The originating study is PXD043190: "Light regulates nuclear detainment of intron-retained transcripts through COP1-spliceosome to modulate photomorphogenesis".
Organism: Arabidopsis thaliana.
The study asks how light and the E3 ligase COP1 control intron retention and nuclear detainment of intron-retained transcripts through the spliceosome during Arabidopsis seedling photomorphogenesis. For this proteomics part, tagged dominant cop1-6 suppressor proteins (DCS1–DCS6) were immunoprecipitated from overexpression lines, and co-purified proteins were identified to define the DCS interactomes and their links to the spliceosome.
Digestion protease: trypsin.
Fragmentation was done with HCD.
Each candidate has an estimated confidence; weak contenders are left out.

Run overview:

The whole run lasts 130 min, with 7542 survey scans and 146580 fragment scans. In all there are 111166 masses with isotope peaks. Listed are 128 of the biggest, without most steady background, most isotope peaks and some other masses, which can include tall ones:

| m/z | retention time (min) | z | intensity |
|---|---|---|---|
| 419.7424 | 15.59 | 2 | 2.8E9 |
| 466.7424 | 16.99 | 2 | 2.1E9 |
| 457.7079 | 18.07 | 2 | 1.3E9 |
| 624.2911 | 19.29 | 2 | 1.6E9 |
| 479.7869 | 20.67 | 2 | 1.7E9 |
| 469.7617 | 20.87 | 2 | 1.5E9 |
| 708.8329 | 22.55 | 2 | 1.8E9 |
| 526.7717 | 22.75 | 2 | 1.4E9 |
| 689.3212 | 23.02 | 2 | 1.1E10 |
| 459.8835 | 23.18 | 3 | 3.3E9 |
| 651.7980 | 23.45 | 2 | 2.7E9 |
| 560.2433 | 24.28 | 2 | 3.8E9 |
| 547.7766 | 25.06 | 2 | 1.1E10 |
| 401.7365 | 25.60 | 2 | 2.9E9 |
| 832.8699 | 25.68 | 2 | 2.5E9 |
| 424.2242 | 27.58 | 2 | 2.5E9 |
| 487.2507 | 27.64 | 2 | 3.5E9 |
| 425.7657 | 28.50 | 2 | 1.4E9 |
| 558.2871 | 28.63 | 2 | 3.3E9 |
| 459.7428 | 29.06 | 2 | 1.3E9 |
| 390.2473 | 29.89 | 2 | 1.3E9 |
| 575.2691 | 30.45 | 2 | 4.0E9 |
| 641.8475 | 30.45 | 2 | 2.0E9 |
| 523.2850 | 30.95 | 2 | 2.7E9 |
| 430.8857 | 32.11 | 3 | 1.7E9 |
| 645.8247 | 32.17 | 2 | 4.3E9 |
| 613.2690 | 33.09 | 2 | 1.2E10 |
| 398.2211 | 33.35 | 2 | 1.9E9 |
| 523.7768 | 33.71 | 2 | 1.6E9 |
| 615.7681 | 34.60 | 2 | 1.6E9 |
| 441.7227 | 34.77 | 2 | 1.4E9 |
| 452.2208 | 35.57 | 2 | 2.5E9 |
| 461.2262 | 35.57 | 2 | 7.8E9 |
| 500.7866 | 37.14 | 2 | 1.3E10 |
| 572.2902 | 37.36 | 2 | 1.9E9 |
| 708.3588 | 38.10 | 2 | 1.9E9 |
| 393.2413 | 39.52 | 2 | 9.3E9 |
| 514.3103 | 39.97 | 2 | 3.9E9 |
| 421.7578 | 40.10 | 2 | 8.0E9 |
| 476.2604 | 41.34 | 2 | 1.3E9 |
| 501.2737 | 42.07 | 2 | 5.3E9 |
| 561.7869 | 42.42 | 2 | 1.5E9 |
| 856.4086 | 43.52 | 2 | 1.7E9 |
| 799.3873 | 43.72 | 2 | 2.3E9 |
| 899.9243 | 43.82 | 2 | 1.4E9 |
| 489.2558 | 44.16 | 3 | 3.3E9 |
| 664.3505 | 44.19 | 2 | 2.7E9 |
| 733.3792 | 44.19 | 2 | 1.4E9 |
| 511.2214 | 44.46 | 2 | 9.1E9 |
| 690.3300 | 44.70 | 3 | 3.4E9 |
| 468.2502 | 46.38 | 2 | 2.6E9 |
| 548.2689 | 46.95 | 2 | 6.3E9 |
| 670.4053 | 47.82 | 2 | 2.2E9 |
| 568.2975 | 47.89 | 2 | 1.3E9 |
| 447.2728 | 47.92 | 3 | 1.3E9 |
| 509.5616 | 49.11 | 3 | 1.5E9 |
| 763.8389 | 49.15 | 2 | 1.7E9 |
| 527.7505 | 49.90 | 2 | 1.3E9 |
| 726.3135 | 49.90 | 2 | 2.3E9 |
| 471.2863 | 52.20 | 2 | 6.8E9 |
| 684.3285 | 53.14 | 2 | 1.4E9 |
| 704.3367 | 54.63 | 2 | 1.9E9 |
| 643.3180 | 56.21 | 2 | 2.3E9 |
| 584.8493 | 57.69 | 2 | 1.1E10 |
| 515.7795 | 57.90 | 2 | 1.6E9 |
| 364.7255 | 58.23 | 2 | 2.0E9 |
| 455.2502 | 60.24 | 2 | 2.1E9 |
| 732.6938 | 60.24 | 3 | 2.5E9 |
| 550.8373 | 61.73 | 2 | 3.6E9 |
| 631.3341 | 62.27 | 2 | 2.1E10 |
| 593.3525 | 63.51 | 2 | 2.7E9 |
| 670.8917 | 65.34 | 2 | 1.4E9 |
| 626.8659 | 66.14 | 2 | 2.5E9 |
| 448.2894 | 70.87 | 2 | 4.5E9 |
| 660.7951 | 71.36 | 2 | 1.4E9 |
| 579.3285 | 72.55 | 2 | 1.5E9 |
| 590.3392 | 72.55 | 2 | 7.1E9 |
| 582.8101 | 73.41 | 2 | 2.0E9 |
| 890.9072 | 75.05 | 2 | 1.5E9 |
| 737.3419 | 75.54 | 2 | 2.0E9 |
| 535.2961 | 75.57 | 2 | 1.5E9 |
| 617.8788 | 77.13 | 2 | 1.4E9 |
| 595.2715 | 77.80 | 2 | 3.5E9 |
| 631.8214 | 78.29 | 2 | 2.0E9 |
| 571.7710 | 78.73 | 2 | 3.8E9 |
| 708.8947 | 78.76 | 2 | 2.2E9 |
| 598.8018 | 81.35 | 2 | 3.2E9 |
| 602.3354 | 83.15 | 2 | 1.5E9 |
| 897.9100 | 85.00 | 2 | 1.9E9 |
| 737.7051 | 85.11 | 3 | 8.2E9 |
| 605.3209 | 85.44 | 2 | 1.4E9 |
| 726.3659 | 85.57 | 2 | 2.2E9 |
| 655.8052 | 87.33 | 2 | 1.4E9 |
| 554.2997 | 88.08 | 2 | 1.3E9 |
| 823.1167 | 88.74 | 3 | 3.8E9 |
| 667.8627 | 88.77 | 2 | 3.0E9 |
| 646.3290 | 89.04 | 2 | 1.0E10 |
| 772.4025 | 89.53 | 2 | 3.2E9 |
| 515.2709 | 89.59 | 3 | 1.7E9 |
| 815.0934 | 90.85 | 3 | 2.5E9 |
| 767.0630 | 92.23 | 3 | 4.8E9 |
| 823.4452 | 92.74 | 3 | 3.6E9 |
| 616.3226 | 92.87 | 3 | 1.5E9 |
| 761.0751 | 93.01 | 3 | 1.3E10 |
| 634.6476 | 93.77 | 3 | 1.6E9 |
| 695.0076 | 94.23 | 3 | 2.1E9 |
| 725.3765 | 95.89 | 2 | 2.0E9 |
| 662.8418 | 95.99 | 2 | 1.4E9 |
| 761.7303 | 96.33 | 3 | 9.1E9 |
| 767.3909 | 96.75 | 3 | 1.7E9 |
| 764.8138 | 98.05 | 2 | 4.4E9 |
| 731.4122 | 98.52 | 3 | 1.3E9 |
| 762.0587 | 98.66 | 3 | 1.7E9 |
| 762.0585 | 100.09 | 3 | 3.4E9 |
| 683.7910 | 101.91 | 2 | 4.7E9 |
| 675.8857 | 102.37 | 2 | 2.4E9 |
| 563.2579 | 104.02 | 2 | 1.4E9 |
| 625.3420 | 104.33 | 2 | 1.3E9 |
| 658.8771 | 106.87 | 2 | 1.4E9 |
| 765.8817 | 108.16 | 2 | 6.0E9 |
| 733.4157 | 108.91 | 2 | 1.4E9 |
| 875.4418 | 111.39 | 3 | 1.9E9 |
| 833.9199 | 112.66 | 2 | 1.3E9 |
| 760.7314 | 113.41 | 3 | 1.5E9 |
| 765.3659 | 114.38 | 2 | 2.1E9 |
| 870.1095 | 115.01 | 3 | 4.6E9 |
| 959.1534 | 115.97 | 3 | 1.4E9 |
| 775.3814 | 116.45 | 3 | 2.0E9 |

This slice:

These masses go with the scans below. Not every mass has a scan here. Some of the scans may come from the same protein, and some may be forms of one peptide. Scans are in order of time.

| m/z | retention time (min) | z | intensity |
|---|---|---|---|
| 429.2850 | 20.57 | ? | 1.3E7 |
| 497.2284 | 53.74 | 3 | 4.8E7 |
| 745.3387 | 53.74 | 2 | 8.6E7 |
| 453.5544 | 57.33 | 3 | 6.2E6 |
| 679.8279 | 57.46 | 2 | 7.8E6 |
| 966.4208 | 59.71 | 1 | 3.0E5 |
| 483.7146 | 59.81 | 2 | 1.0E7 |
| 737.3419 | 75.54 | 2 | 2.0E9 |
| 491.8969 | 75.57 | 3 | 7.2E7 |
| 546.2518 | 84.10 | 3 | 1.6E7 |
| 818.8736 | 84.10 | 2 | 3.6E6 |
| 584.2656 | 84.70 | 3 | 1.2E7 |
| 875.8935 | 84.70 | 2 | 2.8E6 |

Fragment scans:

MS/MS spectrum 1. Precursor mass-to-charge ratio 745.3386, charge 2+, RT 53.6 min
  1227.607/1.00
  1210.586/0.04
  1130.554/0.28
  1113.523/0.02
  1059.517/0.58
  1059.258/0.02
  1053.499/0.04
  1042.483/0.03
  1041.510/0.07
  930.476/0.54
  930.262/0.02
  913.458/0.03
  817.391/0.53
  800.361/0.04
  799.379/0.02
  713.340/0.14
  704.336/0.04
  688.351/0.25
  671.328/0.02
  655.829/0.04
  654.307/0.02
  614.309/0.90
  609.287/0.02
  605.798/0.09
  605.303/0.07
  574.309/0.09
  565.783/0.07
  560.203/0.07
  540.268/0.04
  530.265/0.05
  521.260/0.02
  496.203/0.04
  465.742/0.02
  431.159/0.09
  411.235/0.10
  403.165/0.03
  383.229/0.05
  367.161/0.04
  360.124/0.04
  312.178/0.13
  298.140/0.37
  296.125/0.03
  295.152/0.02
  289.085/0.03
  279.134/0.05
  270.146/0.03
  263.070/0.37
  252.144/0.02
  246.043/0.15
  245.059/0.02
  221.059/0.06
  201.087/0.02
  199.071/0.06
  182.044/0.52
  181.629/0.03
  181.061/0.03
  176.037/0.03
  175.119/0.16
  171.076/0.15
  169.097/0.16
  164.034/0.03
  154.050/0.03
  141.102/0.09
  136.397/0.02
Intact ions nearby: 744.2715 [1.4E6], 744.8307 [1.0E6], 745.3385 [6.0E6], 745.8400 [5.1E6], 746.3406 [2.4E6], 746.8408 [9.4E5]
Proposed sequence: DM[Oxidation]PAEIENYVHR
Probability: 99%
Matched peaks: {"141.102": "PA-CO internal", "169.097": "PA internal", "175.119": "y1", "199.071": "b2-CH4SO", "201.087": "AE internal", "245.059": "b2-H2O", "263.070": "b2", "295.152": "y2-NH3", "296.125": "b3-CH4SO", "298.140": "PAE internal", "312.178": "y2", "360.124": "b3", "367.161": "b4-CH4SO", "403.165": "a4", "431.159": "b4", "465.742": "y7(2+)", "496.203": "b5-CH4SO", "521.260": "y8-H2O(2+)", "530.265": "y8(2+)", "540.268": "PAEIE internal", "560.203": "b5", "565.783": "y9(2+)", "574.309": "y4", "605.303": "y10-H2O(2+)", "605.798": "y10-NH3(2+)", "609.287": "b6-CH4SO", "614.309": "y10(2+)", "654.307": "PAEIEN internal", "671.328": "y5-NH3", "688.351": "y5", "713.340": "p-CH4SO(2+)", "799.379": "y6-H2O", "800.361": "y6-NH3", "817.391": "y6", "913.458": "y7-NH3", "930.476": "y7", "1041.510": "y8-H2O", "1059.517": "y8", "1113.523": "y9-NH3", "1130.554": "y9", "1210.586": "y10-NH3", "1227.607": "y10"}

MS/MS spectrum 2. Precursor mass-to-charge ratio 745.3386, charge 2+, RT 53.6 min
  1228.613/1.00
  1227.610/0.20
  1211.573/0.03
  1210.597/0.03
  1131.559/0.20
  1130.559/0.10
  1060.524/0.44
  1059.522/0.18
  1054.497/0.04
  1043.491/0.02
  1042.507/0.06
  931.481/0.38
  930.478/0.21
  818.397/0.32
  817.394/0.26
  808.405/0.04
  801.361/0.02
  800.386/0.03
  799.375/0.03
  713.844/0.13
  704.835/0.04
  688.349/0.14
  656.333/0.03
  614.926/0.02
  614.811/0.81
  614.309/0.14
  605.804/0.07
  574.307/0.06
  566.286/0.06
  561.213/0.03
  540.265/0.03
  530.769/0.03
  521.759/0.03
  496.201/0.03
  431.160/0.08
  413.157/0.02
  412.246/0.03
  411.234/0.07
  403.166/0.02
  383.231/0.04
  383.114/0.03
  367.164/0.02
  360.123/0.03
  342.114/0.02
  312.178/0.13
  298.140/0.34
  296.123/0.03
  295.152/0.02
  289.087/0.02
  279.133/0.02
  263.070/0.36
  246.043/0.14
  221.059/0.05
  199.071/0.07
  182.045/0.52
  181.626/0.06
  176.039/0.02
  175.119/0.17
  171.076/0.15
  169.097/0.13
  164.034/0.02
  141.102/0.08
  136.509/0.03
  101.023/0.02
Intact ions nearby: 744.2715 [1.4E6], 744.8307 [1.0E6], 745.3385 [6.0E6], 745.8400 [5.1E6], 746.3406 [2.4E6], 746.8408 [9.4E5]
Same precursor as scan 1 and at about the same time. Shared peaks include that scan's y4, y5, y6, y7, y8, y9, y10 and y10(2+).
Proposed sequence: DM[Oxidation]PAEIENYVHR
Probability: 99%
Matched peaks: {"175.119": "y1", "199.071": "b2-CH4SO", "263.070": "b2", "295.152": "y2-NH3", "296.123": "b3-CH4SO", "298.140": "PAE internal", "312.178": "y2", "342.114": "b3-H2O", "360.123": "b3", "367.164": "b4-CH4SO", "403.166": "a4", "431.160": "b4", "496.201": "b5-CH4SO", "540.265": "PAEIE internal", "574.307": "y4", "614.309": "y10(2+)", "688.349": "y5", "817.394": "y6", "930.478": "y7", "1059.522": "y8", "1130.559": "y9", "1227.610": "y10"}

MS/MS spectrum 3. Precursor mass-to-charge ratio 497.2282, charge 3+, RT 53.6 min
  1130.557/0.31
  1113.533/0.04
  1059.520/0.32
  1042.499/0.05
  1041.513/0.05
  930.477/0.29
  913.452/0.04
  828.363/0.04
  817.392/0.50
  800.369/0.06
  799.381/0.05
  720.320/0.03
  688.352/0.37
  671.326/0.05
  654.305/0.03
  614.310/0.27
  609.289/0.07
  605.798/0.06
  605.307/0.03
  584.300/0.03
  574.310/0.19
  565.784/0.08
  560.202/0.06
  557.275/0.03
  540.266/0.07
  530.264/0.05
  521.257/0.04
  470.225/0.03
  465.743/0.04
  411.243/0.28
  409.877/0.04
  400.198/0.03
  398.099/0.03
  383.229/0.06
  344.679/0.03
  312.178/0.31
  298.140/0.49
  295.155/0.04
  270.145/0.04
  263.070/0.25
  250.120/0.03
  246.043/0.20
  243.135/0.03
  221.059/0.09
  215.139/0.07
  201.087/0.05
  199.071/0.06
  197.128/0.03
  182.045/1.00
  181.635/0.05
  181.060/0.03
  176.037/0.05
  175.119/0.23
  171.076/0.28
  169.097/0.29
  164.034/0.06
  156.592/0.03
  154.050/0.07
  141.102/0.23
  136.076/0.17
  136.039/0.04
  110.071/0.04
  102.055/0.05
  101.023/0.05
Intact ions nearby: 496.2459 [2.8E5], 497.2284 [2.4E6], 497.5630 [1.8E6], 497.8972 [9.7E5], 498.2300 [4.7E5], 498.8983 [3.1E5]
Same neutral mass as scan 1, in a different charge state and at about the same time. Shared peaks include that scan's y6, y7, y7(2+), y8, y8(2+), y9, y9(2+) and y10(2+).
Proposed sequence: DM[Oxidation]PAEIENYVHR
Probability: 99%
Matched peaks: {"102.055": "Imm-E", "110.071": "Imm-H", "136.076": "Imm-Y", "141.102": "PA-CO internal", "156.592": "y2(2+)", "169.097": "PA internal", "175.119": "y1", "199.071": "b2-CH4SO", "201.087": "AE internal", "215.139": "EI-CO internal", "243.135": "EI internal", "263.070": "b2", "295.155": "y2-NH3", "298.140": "PAE internal", "312.178": "y2", "344.679": "y5(2+)", "400.198": "y6-H2O(2+)", "409.877": "y10(3+)", "411.243": "y3", "465.743": "y7(2+)", "521.257": "y8-H2O(2+)", "530.264": "y8(2+)", "540.266": "PAEIE internal", "560.202": "b5", "565.784": "y9(2+)", "574.310": "y4", "605.307": "y10-H2O(2+)", "605.798": "y10-NH3(2+)", "609.289": "b6-CH4SO", "614.310": "y10(2+)", "654.305": "PAEIEN internal", "671.326": "y5-NH3", "688.352": "y5", "799.381": "y6-H2O", "800.369": "y6-NH3", "817.392": "y6", "913.452": "y7-NH3", "930.477": "y7", "1041.513": "y8-H2O", "1042.499": "y8-NH3", "1059.520": "y8", "1113.533": "y9-NH3", "1130.557": "y9"}

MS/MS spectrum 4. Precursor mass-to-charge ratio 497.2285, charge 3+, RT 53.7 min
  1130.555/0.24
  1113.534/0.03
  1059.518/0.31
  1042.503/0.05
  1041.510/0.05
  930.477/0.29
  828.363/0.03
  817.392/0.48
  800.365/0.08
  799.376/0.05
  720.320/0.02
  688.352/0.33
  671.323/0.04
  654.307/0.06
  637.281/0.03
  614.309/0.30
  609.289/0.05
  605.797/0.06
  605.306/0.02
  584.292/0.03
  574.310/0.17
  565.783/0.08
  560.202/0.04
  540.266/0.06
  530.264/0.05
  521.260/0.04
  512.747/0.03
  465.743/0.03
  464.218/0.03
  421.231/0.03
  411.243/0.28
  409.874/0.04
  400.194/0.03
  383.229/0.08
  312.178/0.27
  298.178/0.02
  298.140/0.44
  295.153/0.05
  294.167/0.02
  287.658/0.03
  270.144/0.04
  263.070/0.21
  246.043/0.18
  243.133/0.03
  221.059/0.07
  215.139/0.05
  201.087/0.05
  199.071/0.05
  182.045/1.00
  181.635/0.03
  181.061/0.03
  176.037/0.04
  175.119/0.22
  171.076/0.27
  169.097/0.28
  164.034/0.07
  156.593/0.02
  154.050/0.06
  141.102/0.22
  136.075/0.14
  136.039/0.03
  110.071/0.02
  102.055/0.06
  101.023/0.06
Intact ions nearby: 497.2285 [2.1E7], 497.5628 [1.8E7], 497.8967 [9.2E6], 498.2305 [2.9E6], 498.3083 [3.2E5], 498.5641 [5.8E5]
Same precursor as scan 3 and at about the same time. Recurring here: scan 3's y7, y7(2+), y8, y8(2+), y9, y9(2+), y10(2+) and y10(3+).
Proposed sequence: DM[Oxidation]PAEIENYVHR
Probability: 99%
Matched peaks: {"102.055": "Imm-E", "110.071": "Imm-H", "136.075": "Imm-Y", "141.102": "PA-CO internal", "156.593": "y2(2+)", "169.097": "PA internal", "175.119": "y1", "199.071": "b2-CH4SO", "201.087": "AE internal", "215.139": "EI-CO internal", "243.133": "EI internal", "263.070": "b2", "287.658": "y4(2+)", "294.167": "y2-H2O", "295.153": "y2-NH3", "298.140": "PAE internal", "312.178": "y2", "400.194": "y6-H2O(2+)", "409.874": "y10(3+)", "411.243": "y3", "465.743": "y7(2+)", "521.260": "y8-H2O(2+)", "530.264": "y8(2+)", "540.266": "PAEIE internal", "560.202": "b5", "565.783": "y9(2+)", "574.310": "y4", "605.306": "y10-H2O(2+)", "605.797": "y10-NH3(2+)", "609.289": "b6-CH4SO", "614.309": "y10(2+)", "654.307": "PAEIEN internal", "671.323": "y5-NH3", "688.352": "y5", "799.376": "y6-H2O", "800.365": "y6-NH3", "817.392": "y6", "930.477": "y7", "1041.510": "y8-H2O", "1042.503": "y8-NH3", "1059.518": "y8", "1113.534": "y9-NH3", "1130.555": "y9"}

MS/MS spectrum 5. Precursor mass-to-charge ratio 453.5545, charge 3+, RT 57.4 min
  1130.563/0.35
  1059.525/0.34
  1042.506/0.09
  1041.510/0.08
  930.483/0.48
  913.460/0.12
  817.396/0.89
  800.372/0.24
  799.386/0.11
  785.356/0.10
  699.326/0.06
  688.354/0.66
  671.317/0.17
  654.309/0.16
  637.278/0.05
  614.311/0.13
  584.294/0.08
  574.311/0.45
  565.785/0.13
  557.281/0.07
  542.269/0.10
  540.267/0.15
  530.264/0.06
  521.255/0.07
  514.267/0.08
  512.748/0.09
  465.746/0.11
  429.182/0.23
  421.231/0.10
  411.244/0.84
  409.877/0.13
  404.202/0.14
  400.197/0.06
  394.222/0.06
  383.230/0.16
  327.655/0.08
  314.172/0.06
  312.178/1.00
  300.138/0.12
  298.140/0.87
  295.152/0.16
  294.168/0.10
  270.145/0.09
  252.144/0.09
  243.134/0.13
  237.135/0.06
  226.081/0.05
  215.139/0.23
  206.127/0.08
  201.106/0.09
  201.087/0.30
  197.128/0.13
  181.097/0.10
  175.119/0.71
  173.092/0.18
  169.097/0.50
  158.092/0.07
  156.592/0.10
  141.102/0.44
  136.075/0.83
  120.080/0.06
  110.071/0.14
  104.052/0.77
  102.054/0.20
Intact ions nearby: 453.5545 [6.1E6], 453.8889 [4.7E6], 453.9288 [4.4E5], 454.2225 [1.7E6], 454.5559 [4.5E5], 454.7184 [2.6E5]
Compared with scan 1, the neutral mass is about 131.02 Da lighter. Recurring here: that scan's y6, y7, y7(2+), y8, y8(2+), y9, y9(2+) and y10(2+). Moved by the same mass: that scan's b4 to 300.138 (b3 here), b5 to 429.182 (b4 here).
Proposed sequence: MPAEIENYVHR
Probability: 99%
Matched peaks: {"102.054": "Imm-E", "104.052": "Imm-M", "110.071": "Imm-H", "136.075": "Imm-Y", "141.102": "PA-CO internal", "156.592": "y2(2+)", "158.092": "y1-NH3", "169.097": "PA internal", "173.092": "AE-CO internal", "175.119": "y1", "201.087": "AE internal", "201.106": "a2", "206.127": "y3(2+)", "215.139": "EI-CO internal", "237.135": "VH internal", "243.134": "EI internal", "294.168": "y2-H2O", "295.152": "y2-NH3", "298.140": "PAE internal", "300.138": "b3", "312.178": "y2", "314.172": "AEI internal", "394.222": "y3-NH3", "400.197": "y6-H2O(2+)", "409.877": "y10(3+)", "411.244": "y3", "429.182": "b4", "465.746": "y7(2+)", "514.267": "a5", "521.255": "y8-H2O(2+)", "530.264": "y8(2+)", "540.267": "PAEIE internal", "542.269": "b5", "557.281": "y4-NH3", "565.785": "y9(2+)", "574.311": "y4", "614.311": "y10(2+)", "654.309": "PAEIEN internal", "688.354": "y5", "785.356": "b7", "799.386": "y6-H2O", "800.372": "y6-NH3", "817.396": "y6", "913.460": "y7-NH3", "930.483": "y7", "1041.510": "y8-H2O", "1042.506": "y8-NH3", "1059.525": "y8", "1130.563": "y9"}

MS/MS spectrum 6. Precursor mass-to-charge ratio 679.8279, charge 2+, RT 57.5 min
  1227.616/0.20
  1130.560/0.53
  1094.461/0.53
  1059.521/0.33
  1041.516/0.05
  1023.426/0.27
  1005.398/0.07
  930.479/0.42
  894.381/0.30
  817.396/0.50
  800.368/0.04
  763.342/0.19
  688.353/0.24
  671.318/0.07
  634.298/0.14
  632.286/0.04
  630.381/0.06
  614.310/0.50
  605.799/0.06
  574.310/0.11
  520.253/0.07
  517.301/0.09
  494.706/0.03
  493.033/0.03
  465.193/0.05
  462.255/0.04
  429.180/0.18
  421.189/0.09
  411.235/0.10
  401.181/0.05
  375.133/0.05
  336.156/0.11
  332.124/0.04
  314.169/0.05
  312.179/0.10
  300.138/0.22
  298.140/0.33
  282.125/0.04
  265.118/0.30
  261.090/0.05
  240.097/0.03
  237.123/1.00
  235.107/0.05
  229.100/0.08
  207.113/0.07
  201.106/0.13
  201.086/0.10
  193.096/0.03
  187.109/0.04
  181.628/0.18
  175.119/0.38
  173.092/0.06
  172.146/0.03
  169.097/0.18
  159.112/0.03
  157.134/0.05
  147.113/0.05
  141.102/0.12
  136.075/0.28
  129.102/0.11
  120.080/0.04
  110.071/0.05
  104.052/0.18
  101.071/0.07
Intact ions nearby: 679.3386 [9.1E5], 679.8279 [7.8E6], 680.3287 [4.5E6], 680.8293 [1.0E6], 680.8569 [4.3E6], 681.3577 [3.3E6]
The same neutral mass as scan 5, in a different charge state and at about the same time. Shared peaks include that scan's y2, y4, y5, y6, y7, y8, y9 and y10(2+).
Proposed sequence: MPAEIENYVHR
Probability: 99%
Matched peaks: {"104.052": "Imm-M", "110.071": "Imm-H", "136.075": "Imm-Y", "141.102": "PA-CO internal", "169.097": "PA internal", "173.092": "AE-CO internal", "175.119": "y1", "201.086": "AE internal", "201.106": "a2", "229.100": "b2", "282.125": "b3-H2O", "298.140": "PAE internal", "300.138": "b3", "312.179": "y2", "314.169": "AEI internal", "429.180": "b4", "574.310": "y4", "605.799": "y10-NH3(2+)", "614.310": "y10(2+)", "688.353": "y5", "800.368": "y6-NH3", "817.396": "y6", "930.479": "y7", "1041.516": "y8-H2O", "1059.521": "y8", "1130.560": "y9", "1227.616": "y10"}

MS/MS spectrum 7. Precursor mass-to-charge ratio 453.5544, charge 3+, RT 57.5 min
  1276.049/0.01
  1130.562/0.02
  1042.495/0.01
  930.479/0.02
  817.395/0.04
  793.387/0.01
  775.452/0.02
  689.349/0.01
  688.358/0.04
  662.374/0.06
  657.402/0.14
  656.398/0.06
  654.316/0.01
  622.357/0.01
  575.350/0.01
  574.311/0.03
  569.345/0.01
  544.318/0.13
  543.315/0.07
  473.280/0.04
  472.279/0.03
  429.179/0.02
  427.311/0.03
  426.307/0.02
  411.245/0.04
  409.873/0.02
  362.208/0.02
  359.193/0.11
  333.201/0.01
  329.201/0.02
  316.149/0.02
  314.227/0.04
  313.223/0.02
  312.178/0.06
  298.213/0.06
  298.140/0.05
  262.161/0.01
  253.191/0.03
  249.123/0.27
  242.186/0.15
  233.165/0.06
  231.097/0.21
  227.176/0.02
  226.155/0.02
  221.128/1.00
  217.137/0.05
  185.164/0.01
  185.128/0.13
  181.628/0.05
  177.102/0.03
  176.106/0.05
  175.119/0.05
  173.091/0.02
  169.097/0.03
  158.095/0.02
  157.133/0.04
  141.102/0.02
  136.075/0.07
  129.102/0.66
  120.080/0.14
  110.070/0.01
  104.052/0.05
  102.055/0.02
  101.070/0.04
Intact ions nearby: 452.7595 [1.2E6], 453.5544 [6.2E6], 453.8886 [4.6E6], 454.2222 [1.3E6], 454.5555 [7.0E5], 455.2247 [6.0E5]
The same neutral mass as scan 6, at another charge and at about the same time. The peaks in common include that scan's b4, y1, y2, y4, y5, y6, y7 and y9.
Proposed sequence: MPAEIENYVHR
Probability: 90%
Matched peaks: {"102.055": "Imm-E", "104.052": "Imm-M", "110.070": "Imm-H", "136.075": "Imm-Y", "158.095": "y1-NH3", "175.119": "y1", "312.178": "y2", "409.873": "y10(3+)", "411.245": "y3", "429.179": "b4", "574.311": "y4", "688.358": "y5", "817.395": "y6", "930.479": "y7", "1042.495": "y8-NH3", "1130.562": "y9"}

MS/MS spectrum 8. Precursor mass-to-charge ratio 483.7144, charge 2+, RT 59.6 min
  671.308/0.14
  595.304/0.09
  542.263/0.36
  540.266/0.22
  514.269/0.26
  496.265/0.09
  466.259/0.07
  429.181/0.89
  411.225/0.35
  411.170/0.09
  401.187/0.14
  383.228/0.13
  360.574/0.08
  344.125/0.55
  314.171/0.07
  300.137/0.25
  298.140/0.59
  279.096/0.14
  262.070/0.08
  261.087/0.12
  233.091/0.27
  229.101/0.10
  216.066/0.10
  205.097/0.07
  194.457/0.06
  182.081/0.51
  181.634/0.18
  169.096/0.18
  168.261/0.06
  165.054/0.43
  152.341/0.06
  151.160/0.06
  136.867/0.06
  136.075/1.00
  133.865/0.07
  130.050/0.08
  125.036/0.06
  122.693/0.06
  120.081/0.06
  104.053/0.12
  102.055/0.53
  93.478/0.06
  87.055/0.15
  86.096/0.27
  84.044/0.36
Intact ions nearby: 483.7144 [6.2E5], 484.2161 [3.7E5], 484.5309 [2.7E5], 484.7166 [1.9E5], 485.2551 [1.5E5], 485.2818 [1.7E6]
Compared with scan 6, this peptide measures about 392.23 Da lighter. Shared peaks include that scan's b2, b3 and b4. Moved by the same mass: that scan's y4 to 182.081 (y1 here).
Proposed sequence: MPAEIENY
Probability: 99%
Matched peaks: {"84.044": "Imm-E-H2O", "86.096": "Imm-L/I", "87.055": "Imm-N", "102.055": "Imm-E", "104.053": "Imm-M", "136.075": "Imm-Y", "169.096": "PA internal", "182.081": "y1", "229.101": "b2", "279.096": "y2-NH3", "298.140": "PAE internal", "300.137": "b3", "314.171": "AEI internal", "401.187": "a4", "411.170": "b4-H2O", "411.225": "PAEI internal", "429.181": "b4", "514.269": "a5", "540.266": "PAEIE internal", "542.263": "b5", "671.308": "b6"}

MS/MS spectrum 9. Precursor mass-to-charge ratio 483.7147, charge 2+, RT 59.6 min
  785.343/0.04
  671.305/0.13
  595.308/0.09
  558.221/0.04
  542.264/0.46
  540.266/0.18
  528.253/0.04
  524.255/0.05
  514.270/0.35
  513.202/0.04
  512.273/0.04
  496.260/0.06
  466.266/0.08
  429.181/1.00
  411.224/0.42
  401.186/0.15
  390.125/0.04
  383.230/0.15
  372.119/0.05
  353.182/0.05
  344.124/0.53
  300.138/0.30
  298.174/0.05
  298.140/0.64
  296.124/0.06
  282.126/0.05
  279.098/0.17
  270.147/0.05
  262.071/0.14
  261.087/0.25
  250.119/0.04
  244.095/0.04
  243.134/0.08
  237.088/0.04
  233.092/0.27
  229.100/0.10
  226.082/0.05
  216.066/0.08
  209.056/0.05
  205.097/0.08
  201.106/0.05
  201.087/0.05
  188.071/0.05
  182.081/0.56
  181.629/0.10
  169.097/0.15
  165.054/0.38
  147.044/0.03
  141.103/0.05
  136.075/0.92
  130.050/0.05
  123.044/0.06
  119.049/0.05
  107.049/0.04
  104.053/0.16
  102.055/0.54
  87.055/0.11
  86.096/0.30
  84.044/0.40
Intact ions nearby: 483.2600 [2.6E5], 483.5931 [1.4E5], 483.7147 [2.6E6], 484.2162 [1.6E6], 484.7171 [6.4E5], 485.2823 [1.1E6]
The same precursor as scan 8 and at about the same time. Shared peaks include scan 8's b2, b3, b4, b5, b6 and y1.
Proposed sequence: MPAEIENY
Probability: 99%
Matched peaks: {"84.044": "Imm-E-H2O", "86.096": "Imm-L/I", "87.055": "Imm-N", "102.055": "Imm-E", "104.053": "Imm-M", "136.075": "Imm-Y", "141.103": "PA-CO internal", "169.097": "PA internal", "182.081": "y1", "201.087": "AE internal", "201.106": "a2", "226.082": "EN-H2O internal", "229.100": "b2", "243.134": "EI internal", "244.095": "EN internal", "279.098": "y2-NH3", "282.126": "b3-H2O", "296.124": "y2", "298.140": "PAE internal", "300.138": "b3", "401.186": "a4", "411.224": "PAEI internal", "429.181": "b4", "514.270": "a5", "524.255": "b5-H2O", "540.266": "PAEIE internal", "542.264": "b5", "671.305": "b6", "785.343": "b7"}

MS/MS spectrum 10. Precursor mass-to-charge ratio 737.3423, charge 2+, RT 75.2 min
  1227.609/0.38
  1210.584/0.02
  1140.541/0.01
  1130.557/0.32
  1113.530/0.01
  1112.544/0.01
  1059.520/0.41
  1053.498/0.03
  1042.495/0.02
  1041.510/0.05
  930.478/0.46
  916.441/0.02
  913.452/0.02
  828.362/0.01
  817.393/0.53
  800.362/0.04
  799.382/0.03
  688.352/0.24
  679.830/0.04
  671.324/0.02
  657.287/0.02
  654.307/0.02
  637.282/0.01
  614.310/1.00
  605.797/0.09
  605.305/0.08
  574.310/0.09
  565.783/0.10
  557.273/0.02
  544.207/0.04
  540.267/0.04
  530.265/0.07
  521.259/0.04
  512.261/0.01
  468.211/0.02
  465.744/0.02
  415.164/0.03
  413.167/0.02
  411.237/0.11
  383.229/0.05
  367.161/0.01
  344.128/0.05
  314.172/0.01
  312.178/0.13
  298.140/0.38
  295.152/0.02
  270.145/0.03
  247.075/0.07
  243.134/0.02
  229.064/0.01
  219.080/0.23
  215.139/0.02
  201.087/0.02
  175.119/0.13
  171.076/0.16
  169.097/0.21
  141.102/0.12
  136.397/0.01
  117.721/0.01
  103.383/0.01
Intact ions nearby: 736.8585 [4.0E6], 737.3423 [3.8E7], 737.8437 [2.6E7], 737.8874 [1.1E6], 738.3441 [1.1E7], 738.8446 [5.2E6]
Relative to scan 1, the neutral mass is about 15.99 Da lighter. The peaks in common include that scan's y7, y7(2+), y8, y8(2+), y9, y9(2+), y10 and y10(2+). Shifted by that mass: that scan's b2 to 247.075, b3 to 344.128, b4 to 415.164, b5 to 544.207.
Proposed sequence: DMPAEIENYVHR
Probability: 99%
Matched peaks: {"141.102": "PA-CO internal", "169.097": "PA internal", "175.119": "y1", "201.087": "AE internal", "215.139": "EI-CO internal", "219.080": "a2", "229.064": "b2-H2O", "243.134": "EI internal", "247.075": "b2", "295.152": "y2-NH3", "298.140": "PAE internal", "312.178": "y2", "314.172": "AEI internal", "344.128": "b3", "415.164": "b4", "465.744": "y7(2+)", "521.259": "y8-H2O(2+)", "530.265": "y8(2+)", "540.267": "PAEIE internal", "544.207": "b5", "565.783": "y9(2+)", "574.310": "y4", "605.305": "y10-H2O(2+)", "605.797": "y10-NH3(2+)", "614.310": "y10(2+)", "654.307": "PAEIEN internal", "657.287": "b6", "671.324": "y5-NH3", "679.830": "y11(2+)", "688.352": "y5", "799.382": "y6-H2O", "800.362": "y6-NH3", "817.393": "y6", "913.452": "y7-NH3", "930.478": "y7", "1041.510": "y8-H2O", "1042.495": "y8-NH3", "1059.520": "y8", "1112.544": "y9-H2O", "1113.530": "y9-NH3", "1130.557": "y9", "1210.584": "y10-NH3", "1227.609": "y10"}

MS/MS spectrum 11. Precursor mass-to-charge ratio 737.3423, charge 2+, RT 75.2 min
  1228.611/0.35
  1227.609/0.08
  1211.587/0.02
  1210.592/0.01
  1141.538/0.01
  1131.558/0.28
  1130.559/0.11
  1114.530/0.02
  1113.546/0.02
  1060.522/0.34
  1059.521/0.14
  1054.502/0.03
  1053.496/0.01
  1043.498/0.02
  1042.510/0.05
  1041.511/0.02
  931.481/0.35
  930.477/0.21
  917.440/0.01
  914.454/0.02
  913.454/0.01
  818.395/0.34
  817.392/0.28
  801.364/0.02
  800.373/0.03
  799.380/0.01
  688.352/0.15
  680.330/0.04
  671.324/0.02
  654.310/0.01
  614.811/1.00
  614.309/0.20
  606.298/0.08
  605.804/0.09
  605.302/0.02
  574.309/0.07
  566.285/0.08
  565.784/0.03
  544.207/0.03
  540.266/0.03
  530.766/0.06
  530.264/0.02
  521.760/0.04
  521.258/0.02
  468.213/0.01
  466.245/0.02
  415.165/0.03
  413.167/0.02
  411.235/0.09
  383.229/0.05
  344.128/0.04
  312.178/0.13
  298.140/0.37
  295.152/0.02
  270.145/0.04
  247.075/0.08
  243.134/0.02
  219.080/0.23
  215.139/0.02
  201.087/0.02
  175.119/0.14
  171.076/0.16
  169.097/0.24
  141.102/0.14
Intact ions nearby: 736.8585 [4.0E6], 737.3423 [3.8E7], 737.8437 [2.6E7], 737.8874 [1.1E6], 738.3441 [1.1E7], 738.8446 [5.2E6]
The same precursor as scan 10 and at about the same time. Recurring here: that scan's y6, y7, y8, y8(2+), y9, y9(2+), y10 and y10(2+).
Proposed sequence: DMPAEIENYVHR
Probability: 99%
Matched peaks: {"175.119": "y1", "219.080": "a2", "247.075": "b2", "295.152": "y2-NH3", "298.140": "PAE internal", "312.178": "y2", "344.128": "b3", "415.165": "b4", "521.258": "y8-H2O(2+)", "530.264": "y8(2+)", "540.266": "PAEIE internal", "544.207": "b5", "565.784": "y9(2+)", "574.309": "y4", "605.302": "y10-H2O(2+)", "614.309": "y10(2+)", "654.310": "PAEIEN internal", "671.324": "y5-NH3", "688.352": "y5", "799.380": "y6-H2O", "800.373": "y6-NH3", "817.392": "y6", "913.454": "y7-NH3", "930.477": "y7", "1041.511": "y8-H2O", "1059.521": "y8", "1130.559": "y9", "1210.592": "y10-NH3", "1211.587": "y10-NH3+i", "1227.609": "y10"}

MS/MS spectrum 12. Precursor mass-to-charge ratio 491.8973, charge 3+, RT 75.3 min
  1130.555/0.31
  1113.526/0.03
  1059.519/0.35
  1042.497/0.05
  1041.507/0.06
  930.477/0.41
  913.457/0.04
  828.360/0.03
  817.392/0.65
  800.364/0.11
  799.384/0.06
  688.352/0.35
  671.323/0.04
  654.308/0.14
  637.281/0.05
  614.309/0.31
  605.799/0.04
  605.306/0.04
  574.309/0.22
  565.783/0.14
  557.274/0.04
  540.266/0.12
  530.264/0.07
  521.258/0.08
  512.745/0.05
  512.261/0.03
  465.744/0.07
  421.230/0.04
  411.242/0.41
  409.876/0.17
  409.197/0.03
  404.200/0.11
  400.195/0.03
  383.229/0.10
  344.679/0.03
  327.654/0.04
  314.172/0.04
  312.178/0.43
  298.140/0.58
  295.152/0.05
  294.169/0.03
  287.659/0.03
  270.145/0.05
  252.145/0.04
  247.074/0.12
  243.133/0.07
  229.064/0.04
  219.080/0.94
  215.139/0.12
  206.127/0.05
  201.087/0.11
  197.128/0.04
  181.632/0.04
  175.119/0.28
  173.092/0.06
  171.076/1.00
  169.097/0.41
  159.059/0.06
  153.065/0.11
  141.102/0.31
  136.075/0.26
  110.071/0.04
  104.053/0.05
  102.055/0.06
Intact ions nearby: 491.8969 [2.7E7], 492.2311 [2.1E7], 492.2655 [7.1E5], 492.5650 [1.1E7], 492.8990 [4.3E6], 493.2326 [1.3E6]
The same neutral mass as scan 10, at another charge and at about the same time. The peaks in common include that scan's y6, y7, y7(2+), y8, y8(2+), y9, y9(2+) and y10(2+).
Proposed sequence: DMPAEIENYVHR
Probability: 99%
Matched peaks: {"102.055": "Imm-E", "104.053": "Imm-M", "110.071": "Imm-H", "136.075": "Imm-Y", "141.102": "PA-CO internal", "169.097": "PA internal", "173.092": "AE-CO internal", "175.119": "y1", "201.087": "AE internal", "206.127": "y3(2+)", "215.139": "EI-CO internal", "219.080": "a2", "229.064": "b2-H2O", "243.133": "EI internal", "247.074": "b2", "287.659": "y4(2+)", "294.169": "y2-H2O", "295.152": "y2-NH3", "298.140": "PAE internal", "312.178": "y2", "314.172": "AEI internal", "344.679": "y5(2+)", "400.195": "y6-H2O(2+)", "409.197": "y6(2+)", "409.876": "y10(3+)", "411.242": "y3", "465.744": "y7(2+)", "521.258": "y8-H2O(2+)", "530.264": "y8(2+)", "540.266": "PAEIE internal", "565.783": "y9(2+)", "574.309": "y4", "605.306": "y10-H2O(2+)", "605.799": "y10-NH3(2+)", "614.309": "y10(2+)", "654.308": "PAEIEN internal", "671.323": "y5-NH3", "688.352": "y5", "799.384": "y6-H2O", "800.364": "y6-NH3", "817.392": "y6", "913.457": "y7-NH3", "930.477": "y7", "1041.507": "y8-H2O", "1042.497": "y8-NH3", "1059.519": "y8", "1113.526": "y9-NH3", "1130.555": "y9"}

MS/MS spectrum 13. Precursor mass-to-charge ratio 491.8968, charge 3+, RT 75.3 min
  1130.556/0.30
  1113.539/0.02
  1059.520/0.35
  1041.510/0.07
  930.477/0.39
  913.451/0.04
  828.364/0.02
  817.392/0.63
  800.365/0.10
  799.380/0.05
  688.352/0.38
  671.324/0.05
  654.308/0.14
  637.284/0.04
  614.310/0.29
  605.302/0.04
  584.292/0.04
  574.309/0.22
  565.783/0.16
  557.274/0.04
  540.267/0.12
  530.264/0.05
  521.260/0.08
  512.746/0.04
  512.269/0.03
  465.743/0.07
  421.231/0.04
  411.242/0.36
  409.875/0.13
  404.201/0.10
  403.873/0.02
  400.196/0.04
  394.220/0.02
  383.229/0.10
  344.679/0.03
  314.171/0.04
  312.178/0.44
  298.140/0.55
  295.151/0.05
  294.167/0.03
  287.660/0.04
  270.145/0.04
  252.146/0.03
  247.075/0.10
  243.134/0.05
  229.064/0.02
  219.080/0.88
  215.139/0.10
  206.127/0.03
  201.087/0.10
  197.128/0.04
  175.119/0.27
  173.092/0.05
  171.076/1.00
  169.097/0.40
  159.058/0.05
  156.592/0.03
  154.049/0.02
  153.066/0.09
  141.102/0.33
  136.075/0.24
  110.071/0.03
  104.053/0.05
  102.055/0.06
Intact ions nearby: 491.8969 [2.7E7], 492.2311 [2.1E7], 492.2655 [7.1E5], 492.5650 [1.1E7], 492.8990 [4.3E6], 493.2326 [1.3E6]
The same neutral mass as scan 10, in a different charge state and at about the same time. Shared peaks include that scan's y6, y7, y7(2+), y8, y8(2+), y9, y9(2+) and y10(2+).
Proposed sequence: DMPAEIENYVHR
Probability: 99%
Matched peaks: {"102.055": "Imm-E", "104.053": "Imm-M", "110.071": "Imm-H", "136.075": "Imm-Y", "141.102": "PA-CO internal", "156.592": "y2(2+)", "169.097": "PA internal", "173.092": "AE-CO internal", "175.119": "y1", "201.087": "AE internal", "206.127": "y3(2+)", "215.139": "EI-CO internal", "219.080": "a2", "229.064": "b2-H2O", "243.134": "EI internal", "247.075": "b2", "287.660": "y4(2+)", "294.167": "y2-H2O", "295.151": "y2-NH3", "298.140": "PAE internal", "312.178": "y2", "314.171": "AEI internal", "344.679": "y5(2+)", "394.220": "y3-NH3", "400.196": "y6-H2O(2+)", "409.875": "y10(3+)", "411.242": "y3", "465.743": "y7(2+)", "521.260": "y8-H2O(2+)", "530.264": "y8(2+)", "540.267": "PAEIE internal", "565.783": "y9(2+)", "574.309": "y4", "605.302": "y10-H2O(2+)", "614.310": "y10(2+)", "654.308": "PAEIEN internal", "671.324": "y5-NH3", "688.352": "y5", "799.380": "y6-H2O", "800.365": "y6-NH3", "817.392": "y6", "913.451": "y7-NH3", "930.477": "y7", "1041.510": "y8-H2O", "1059.520": "y8", "1113.539": "y9-NH3", "1130.556": "y9"}

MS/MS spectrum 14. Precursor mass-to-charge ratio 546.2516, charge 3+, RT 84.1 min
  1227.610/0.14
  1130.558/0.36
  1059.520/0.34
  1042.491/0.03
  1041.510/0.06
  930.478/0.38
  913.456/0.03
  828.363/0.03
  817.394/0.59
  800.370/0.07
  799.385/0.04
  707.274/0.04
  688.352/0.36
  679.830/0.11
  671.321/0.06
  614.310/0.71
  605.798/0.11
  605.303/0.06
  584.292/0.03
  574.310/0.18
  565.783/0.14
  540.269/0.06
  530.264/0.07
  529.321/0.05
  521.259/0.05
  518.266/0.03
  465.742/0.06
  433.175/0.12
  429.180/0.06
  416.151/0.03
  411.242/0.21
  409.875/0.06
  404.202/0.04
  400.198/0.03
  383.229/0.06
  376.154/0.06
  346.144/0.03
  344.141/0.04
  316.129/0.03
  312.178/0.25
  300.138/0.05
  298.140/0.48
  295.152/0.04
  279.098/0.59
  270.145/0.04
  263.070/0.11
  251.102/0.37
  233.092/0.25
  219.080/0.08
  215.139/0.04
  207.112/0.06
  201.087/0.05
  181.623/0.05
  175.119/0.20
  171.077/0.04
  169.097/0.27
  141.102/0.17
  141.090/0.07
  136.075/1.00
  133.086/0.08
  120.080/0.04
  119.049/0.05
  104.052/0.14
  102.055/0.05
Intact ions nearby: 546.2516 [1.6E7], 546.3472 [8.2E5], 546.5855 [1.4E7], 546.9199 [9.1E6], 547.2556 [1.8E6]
Compared with scan 12, this peptide measures about 163.06 Da heavier. Recurring here: scan 12's y7, y7(2+), y8, y8(2+), y9, y9(2+), y10(2+) and y10(3+).
Proposed sequence: YDMPAEIENYVHR
Probability: 99%
Matched peaks: {"102.055": "Imm-E", "104.052": "Imm-M", "136.075": "Imm-Y", "141.102": "PA-CO internal", "169.097": "PA internal", "175.119": "y1", "201.087": "AE internal", "251.102": "a2", "279.098": "b2", "295.152": "y2-NH3", "298.140": "PAE internal", "300.138": "MPA internal", "312.178": "y2", "400.198": "y6-H2O(2+)", "409.875": "y10(3+)", "411.242": "y3", "429.180": "MPAE internal", "465.742": "y7(2+)", "521.259": "y8-H2O(2+)", "530.264": "y8(2+)", "540.269": "PAEIE internal", "565.783": "y9(2+)", "574.310": "y4", "605.303": "y10-H2O(2+)", "605.798": "y10-NH3(2+)", "614.310": "y10(2+)", "671.321": "y5-NH3", "679.830": "y11(2+)", "688.352": "y5", "707.274": "b6", "799.385": "y6-H2O", "800.370": "y6-NH3", "817.394": "y6", "913.456": "y7-NH3", "930.478": "y7", "1041.510": "y8-H2O", "1042.491": "y8-NH3", "1059.520": "y8", "1130.558": "y9", "1227.610": "y10"}

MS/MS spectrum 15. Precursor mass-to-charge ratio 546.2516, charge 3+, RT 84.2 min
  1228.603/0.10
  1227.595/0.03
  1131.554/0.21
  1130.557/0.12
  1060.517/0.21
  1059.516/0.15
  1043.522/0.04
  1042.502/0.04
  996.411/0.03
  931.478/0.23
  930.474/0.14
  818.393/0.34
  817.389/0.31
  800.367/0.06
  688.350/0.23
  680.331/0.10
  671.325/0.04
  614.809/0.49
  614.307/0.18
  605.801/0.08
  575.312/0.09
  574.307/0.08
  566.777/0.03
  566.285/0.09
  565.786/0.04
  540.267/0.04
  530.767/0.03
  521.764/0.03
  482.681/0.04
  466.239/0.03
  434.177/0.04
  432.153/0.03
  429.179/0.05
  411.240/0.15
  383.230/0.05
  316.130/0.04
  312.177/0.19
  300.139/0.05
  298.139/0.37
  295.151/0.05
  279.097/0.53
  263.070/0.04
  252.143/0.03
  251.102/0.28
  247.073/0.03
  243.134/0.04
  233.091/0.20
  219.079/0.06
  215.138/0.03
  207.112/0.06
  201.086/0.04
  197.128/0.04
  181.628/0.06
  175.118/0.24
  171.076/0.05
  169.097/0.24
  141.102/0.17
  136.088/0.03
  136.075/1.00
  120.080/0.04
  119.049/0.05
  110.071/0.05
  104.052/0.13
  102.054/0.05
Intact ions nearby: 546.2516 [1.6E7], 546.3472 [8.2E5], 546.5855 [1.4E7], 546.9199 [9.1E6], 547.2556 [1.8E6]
The same precursor as scan 14 and at about the same time. Recurring here: scan 14's y5, y6, y7, y8, y9, y9(2+), y10 and y10(2+).
Proposed sequence: YDMPAEIENYVHR
Probability: 99%
Matched peaks: {"102.054": "Imm-E", "104.052": "Imm-M", "110.071": "Imm-H", "136.075": "Imm-Y", "141.102": "PA-CO internal", "169.097": "PA internal", "175.118": "y1", "201.086": "AE internal", "215.138": "EI-CO internal", "219.079": "DM-CO internal", "243.134": "EI internal", "247.073": "DM internal", "251.102": "a2", "279.097": "b2", "295.151": "y2-NH3", "298.139": "PAE internal", "312.177": "y2", "411.240": "y3", "429.179": "MPAE internal", "540.267": "PAEIE internal", "565.786": "y9(2+)", "574.307": "y4", "605.801": "y10-NH3(2+)", "614.307": "y10(2+)", "671.325": "y5-NH3", "688.350": "y5", "800.367": "y6-NH3", "817.389": "y6", "930.474": "y7", "1042.502": "y8-NH3", "1059.516": "y8", "1130.557": "y9", "1227.595": "y10"}

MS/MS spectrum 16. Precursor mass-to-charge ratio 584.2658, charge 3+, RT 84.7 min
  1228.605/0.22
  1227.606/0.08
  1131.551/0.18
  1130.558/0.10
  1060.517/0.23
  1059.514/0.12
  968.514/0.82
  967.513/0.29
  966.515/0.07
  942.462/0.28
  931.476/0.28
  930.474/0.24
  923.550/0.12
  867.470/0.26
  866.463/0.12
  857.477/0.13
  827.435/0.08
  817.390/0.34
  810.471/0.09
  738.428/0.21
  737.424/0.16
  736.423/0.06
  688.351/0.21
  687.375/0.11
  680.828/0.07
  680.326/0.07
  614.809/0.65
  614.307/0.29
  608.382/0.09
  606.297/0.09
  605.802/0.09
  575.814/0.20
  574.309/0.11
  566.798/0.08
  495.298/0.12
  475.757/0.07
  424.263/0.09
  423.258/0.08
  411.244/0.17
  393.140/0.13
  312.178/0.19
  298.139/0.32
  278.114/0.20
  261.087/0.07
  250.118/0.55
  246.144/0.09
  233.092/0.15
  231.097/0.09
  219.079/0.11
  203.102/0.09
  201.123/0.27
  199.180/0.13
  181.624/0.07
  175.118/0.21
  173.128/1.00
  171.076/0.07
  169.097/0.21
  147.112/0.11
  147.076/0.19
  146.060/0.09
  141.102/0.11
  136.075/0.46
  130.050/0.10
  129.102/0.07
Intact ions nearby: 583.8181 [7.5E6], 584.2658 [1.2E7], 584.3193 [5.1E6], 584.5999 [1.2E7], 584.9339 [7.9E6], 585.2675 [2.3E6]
Compared with scan 14, this peptide measures about 114.04 Da heavier. Recurring here: that scan's y4, y5, y6, y7, y8, y9, y10 and y10(2+). Moved by the same mass: that scan's b2 to 393.140 (b3 here).
Proposed sequence: NYDMPAEIENYVHR
Probability: 99%
Matched peaks: {"136.075": "Imm-Y", "175.118": "y1", "250.118": "a2", "261.087": "b2-NH3", "278.114": "b2", "298.139": "PAE internal", "312.178": "y2", "393.140": "b3", "411.244": "y3", "574.309": "y4", "605.802": "y10-NH3(2+)", "614.307": "y10(2+)", "688.351": "y5", "817.390": "y6", "930.474": "y7", "931.476": "y7+i", "1059.514": "y8", "1130.558": "y9", "1227.606": "y10"}

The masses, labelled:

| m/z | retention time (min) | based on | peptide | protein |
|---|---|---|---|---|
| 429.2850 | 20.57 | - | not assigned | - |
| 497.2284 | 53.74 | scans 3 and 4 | DM[Oxidation]PAEIENYVHR | RH35 |
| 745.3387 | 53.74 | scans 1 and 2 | DM[Oxidation]PAEIENYVHR | RH35 |
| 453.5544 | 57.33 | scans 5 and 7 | MPAEIENYVHR | RH35 |
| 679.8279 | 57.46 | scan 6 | MPAEIENYVHR | RH35 |
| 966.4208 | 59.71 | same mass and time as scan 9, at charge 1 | MPAEIENY | RH35 |
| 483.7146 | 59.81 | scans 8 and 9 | MPAEIENY | RH35 |
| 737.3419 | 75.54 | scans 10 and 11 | DMPAEIENYVHR | RH35 |
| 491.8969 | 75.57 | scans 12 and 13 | DMPAEIENYVHR | RH35 |
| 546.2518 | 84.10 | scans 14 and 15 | YDMPAEIENYVHR | RH35 |
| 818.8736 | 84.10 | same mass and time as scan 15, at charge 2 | YDMPAEIENYVHR | RH35 |
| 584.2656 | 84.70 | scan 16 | NYDMPAEIENYVHR | RH35 |
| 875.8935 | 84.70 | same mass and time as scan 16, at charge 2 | NYDMPAEIENYVHR | RH35 |

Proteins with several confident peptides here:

- Scans 1, 2, 3, 4, 5, 6, 7, 8, 9, 10, 11, 12, 13, 14, 15 and 16: 5 peptides of DEAD-box ATP-dependent RNA helicase 35 (RH35, Q9LU46). These scans cover residues 471-484 of its 591 residues.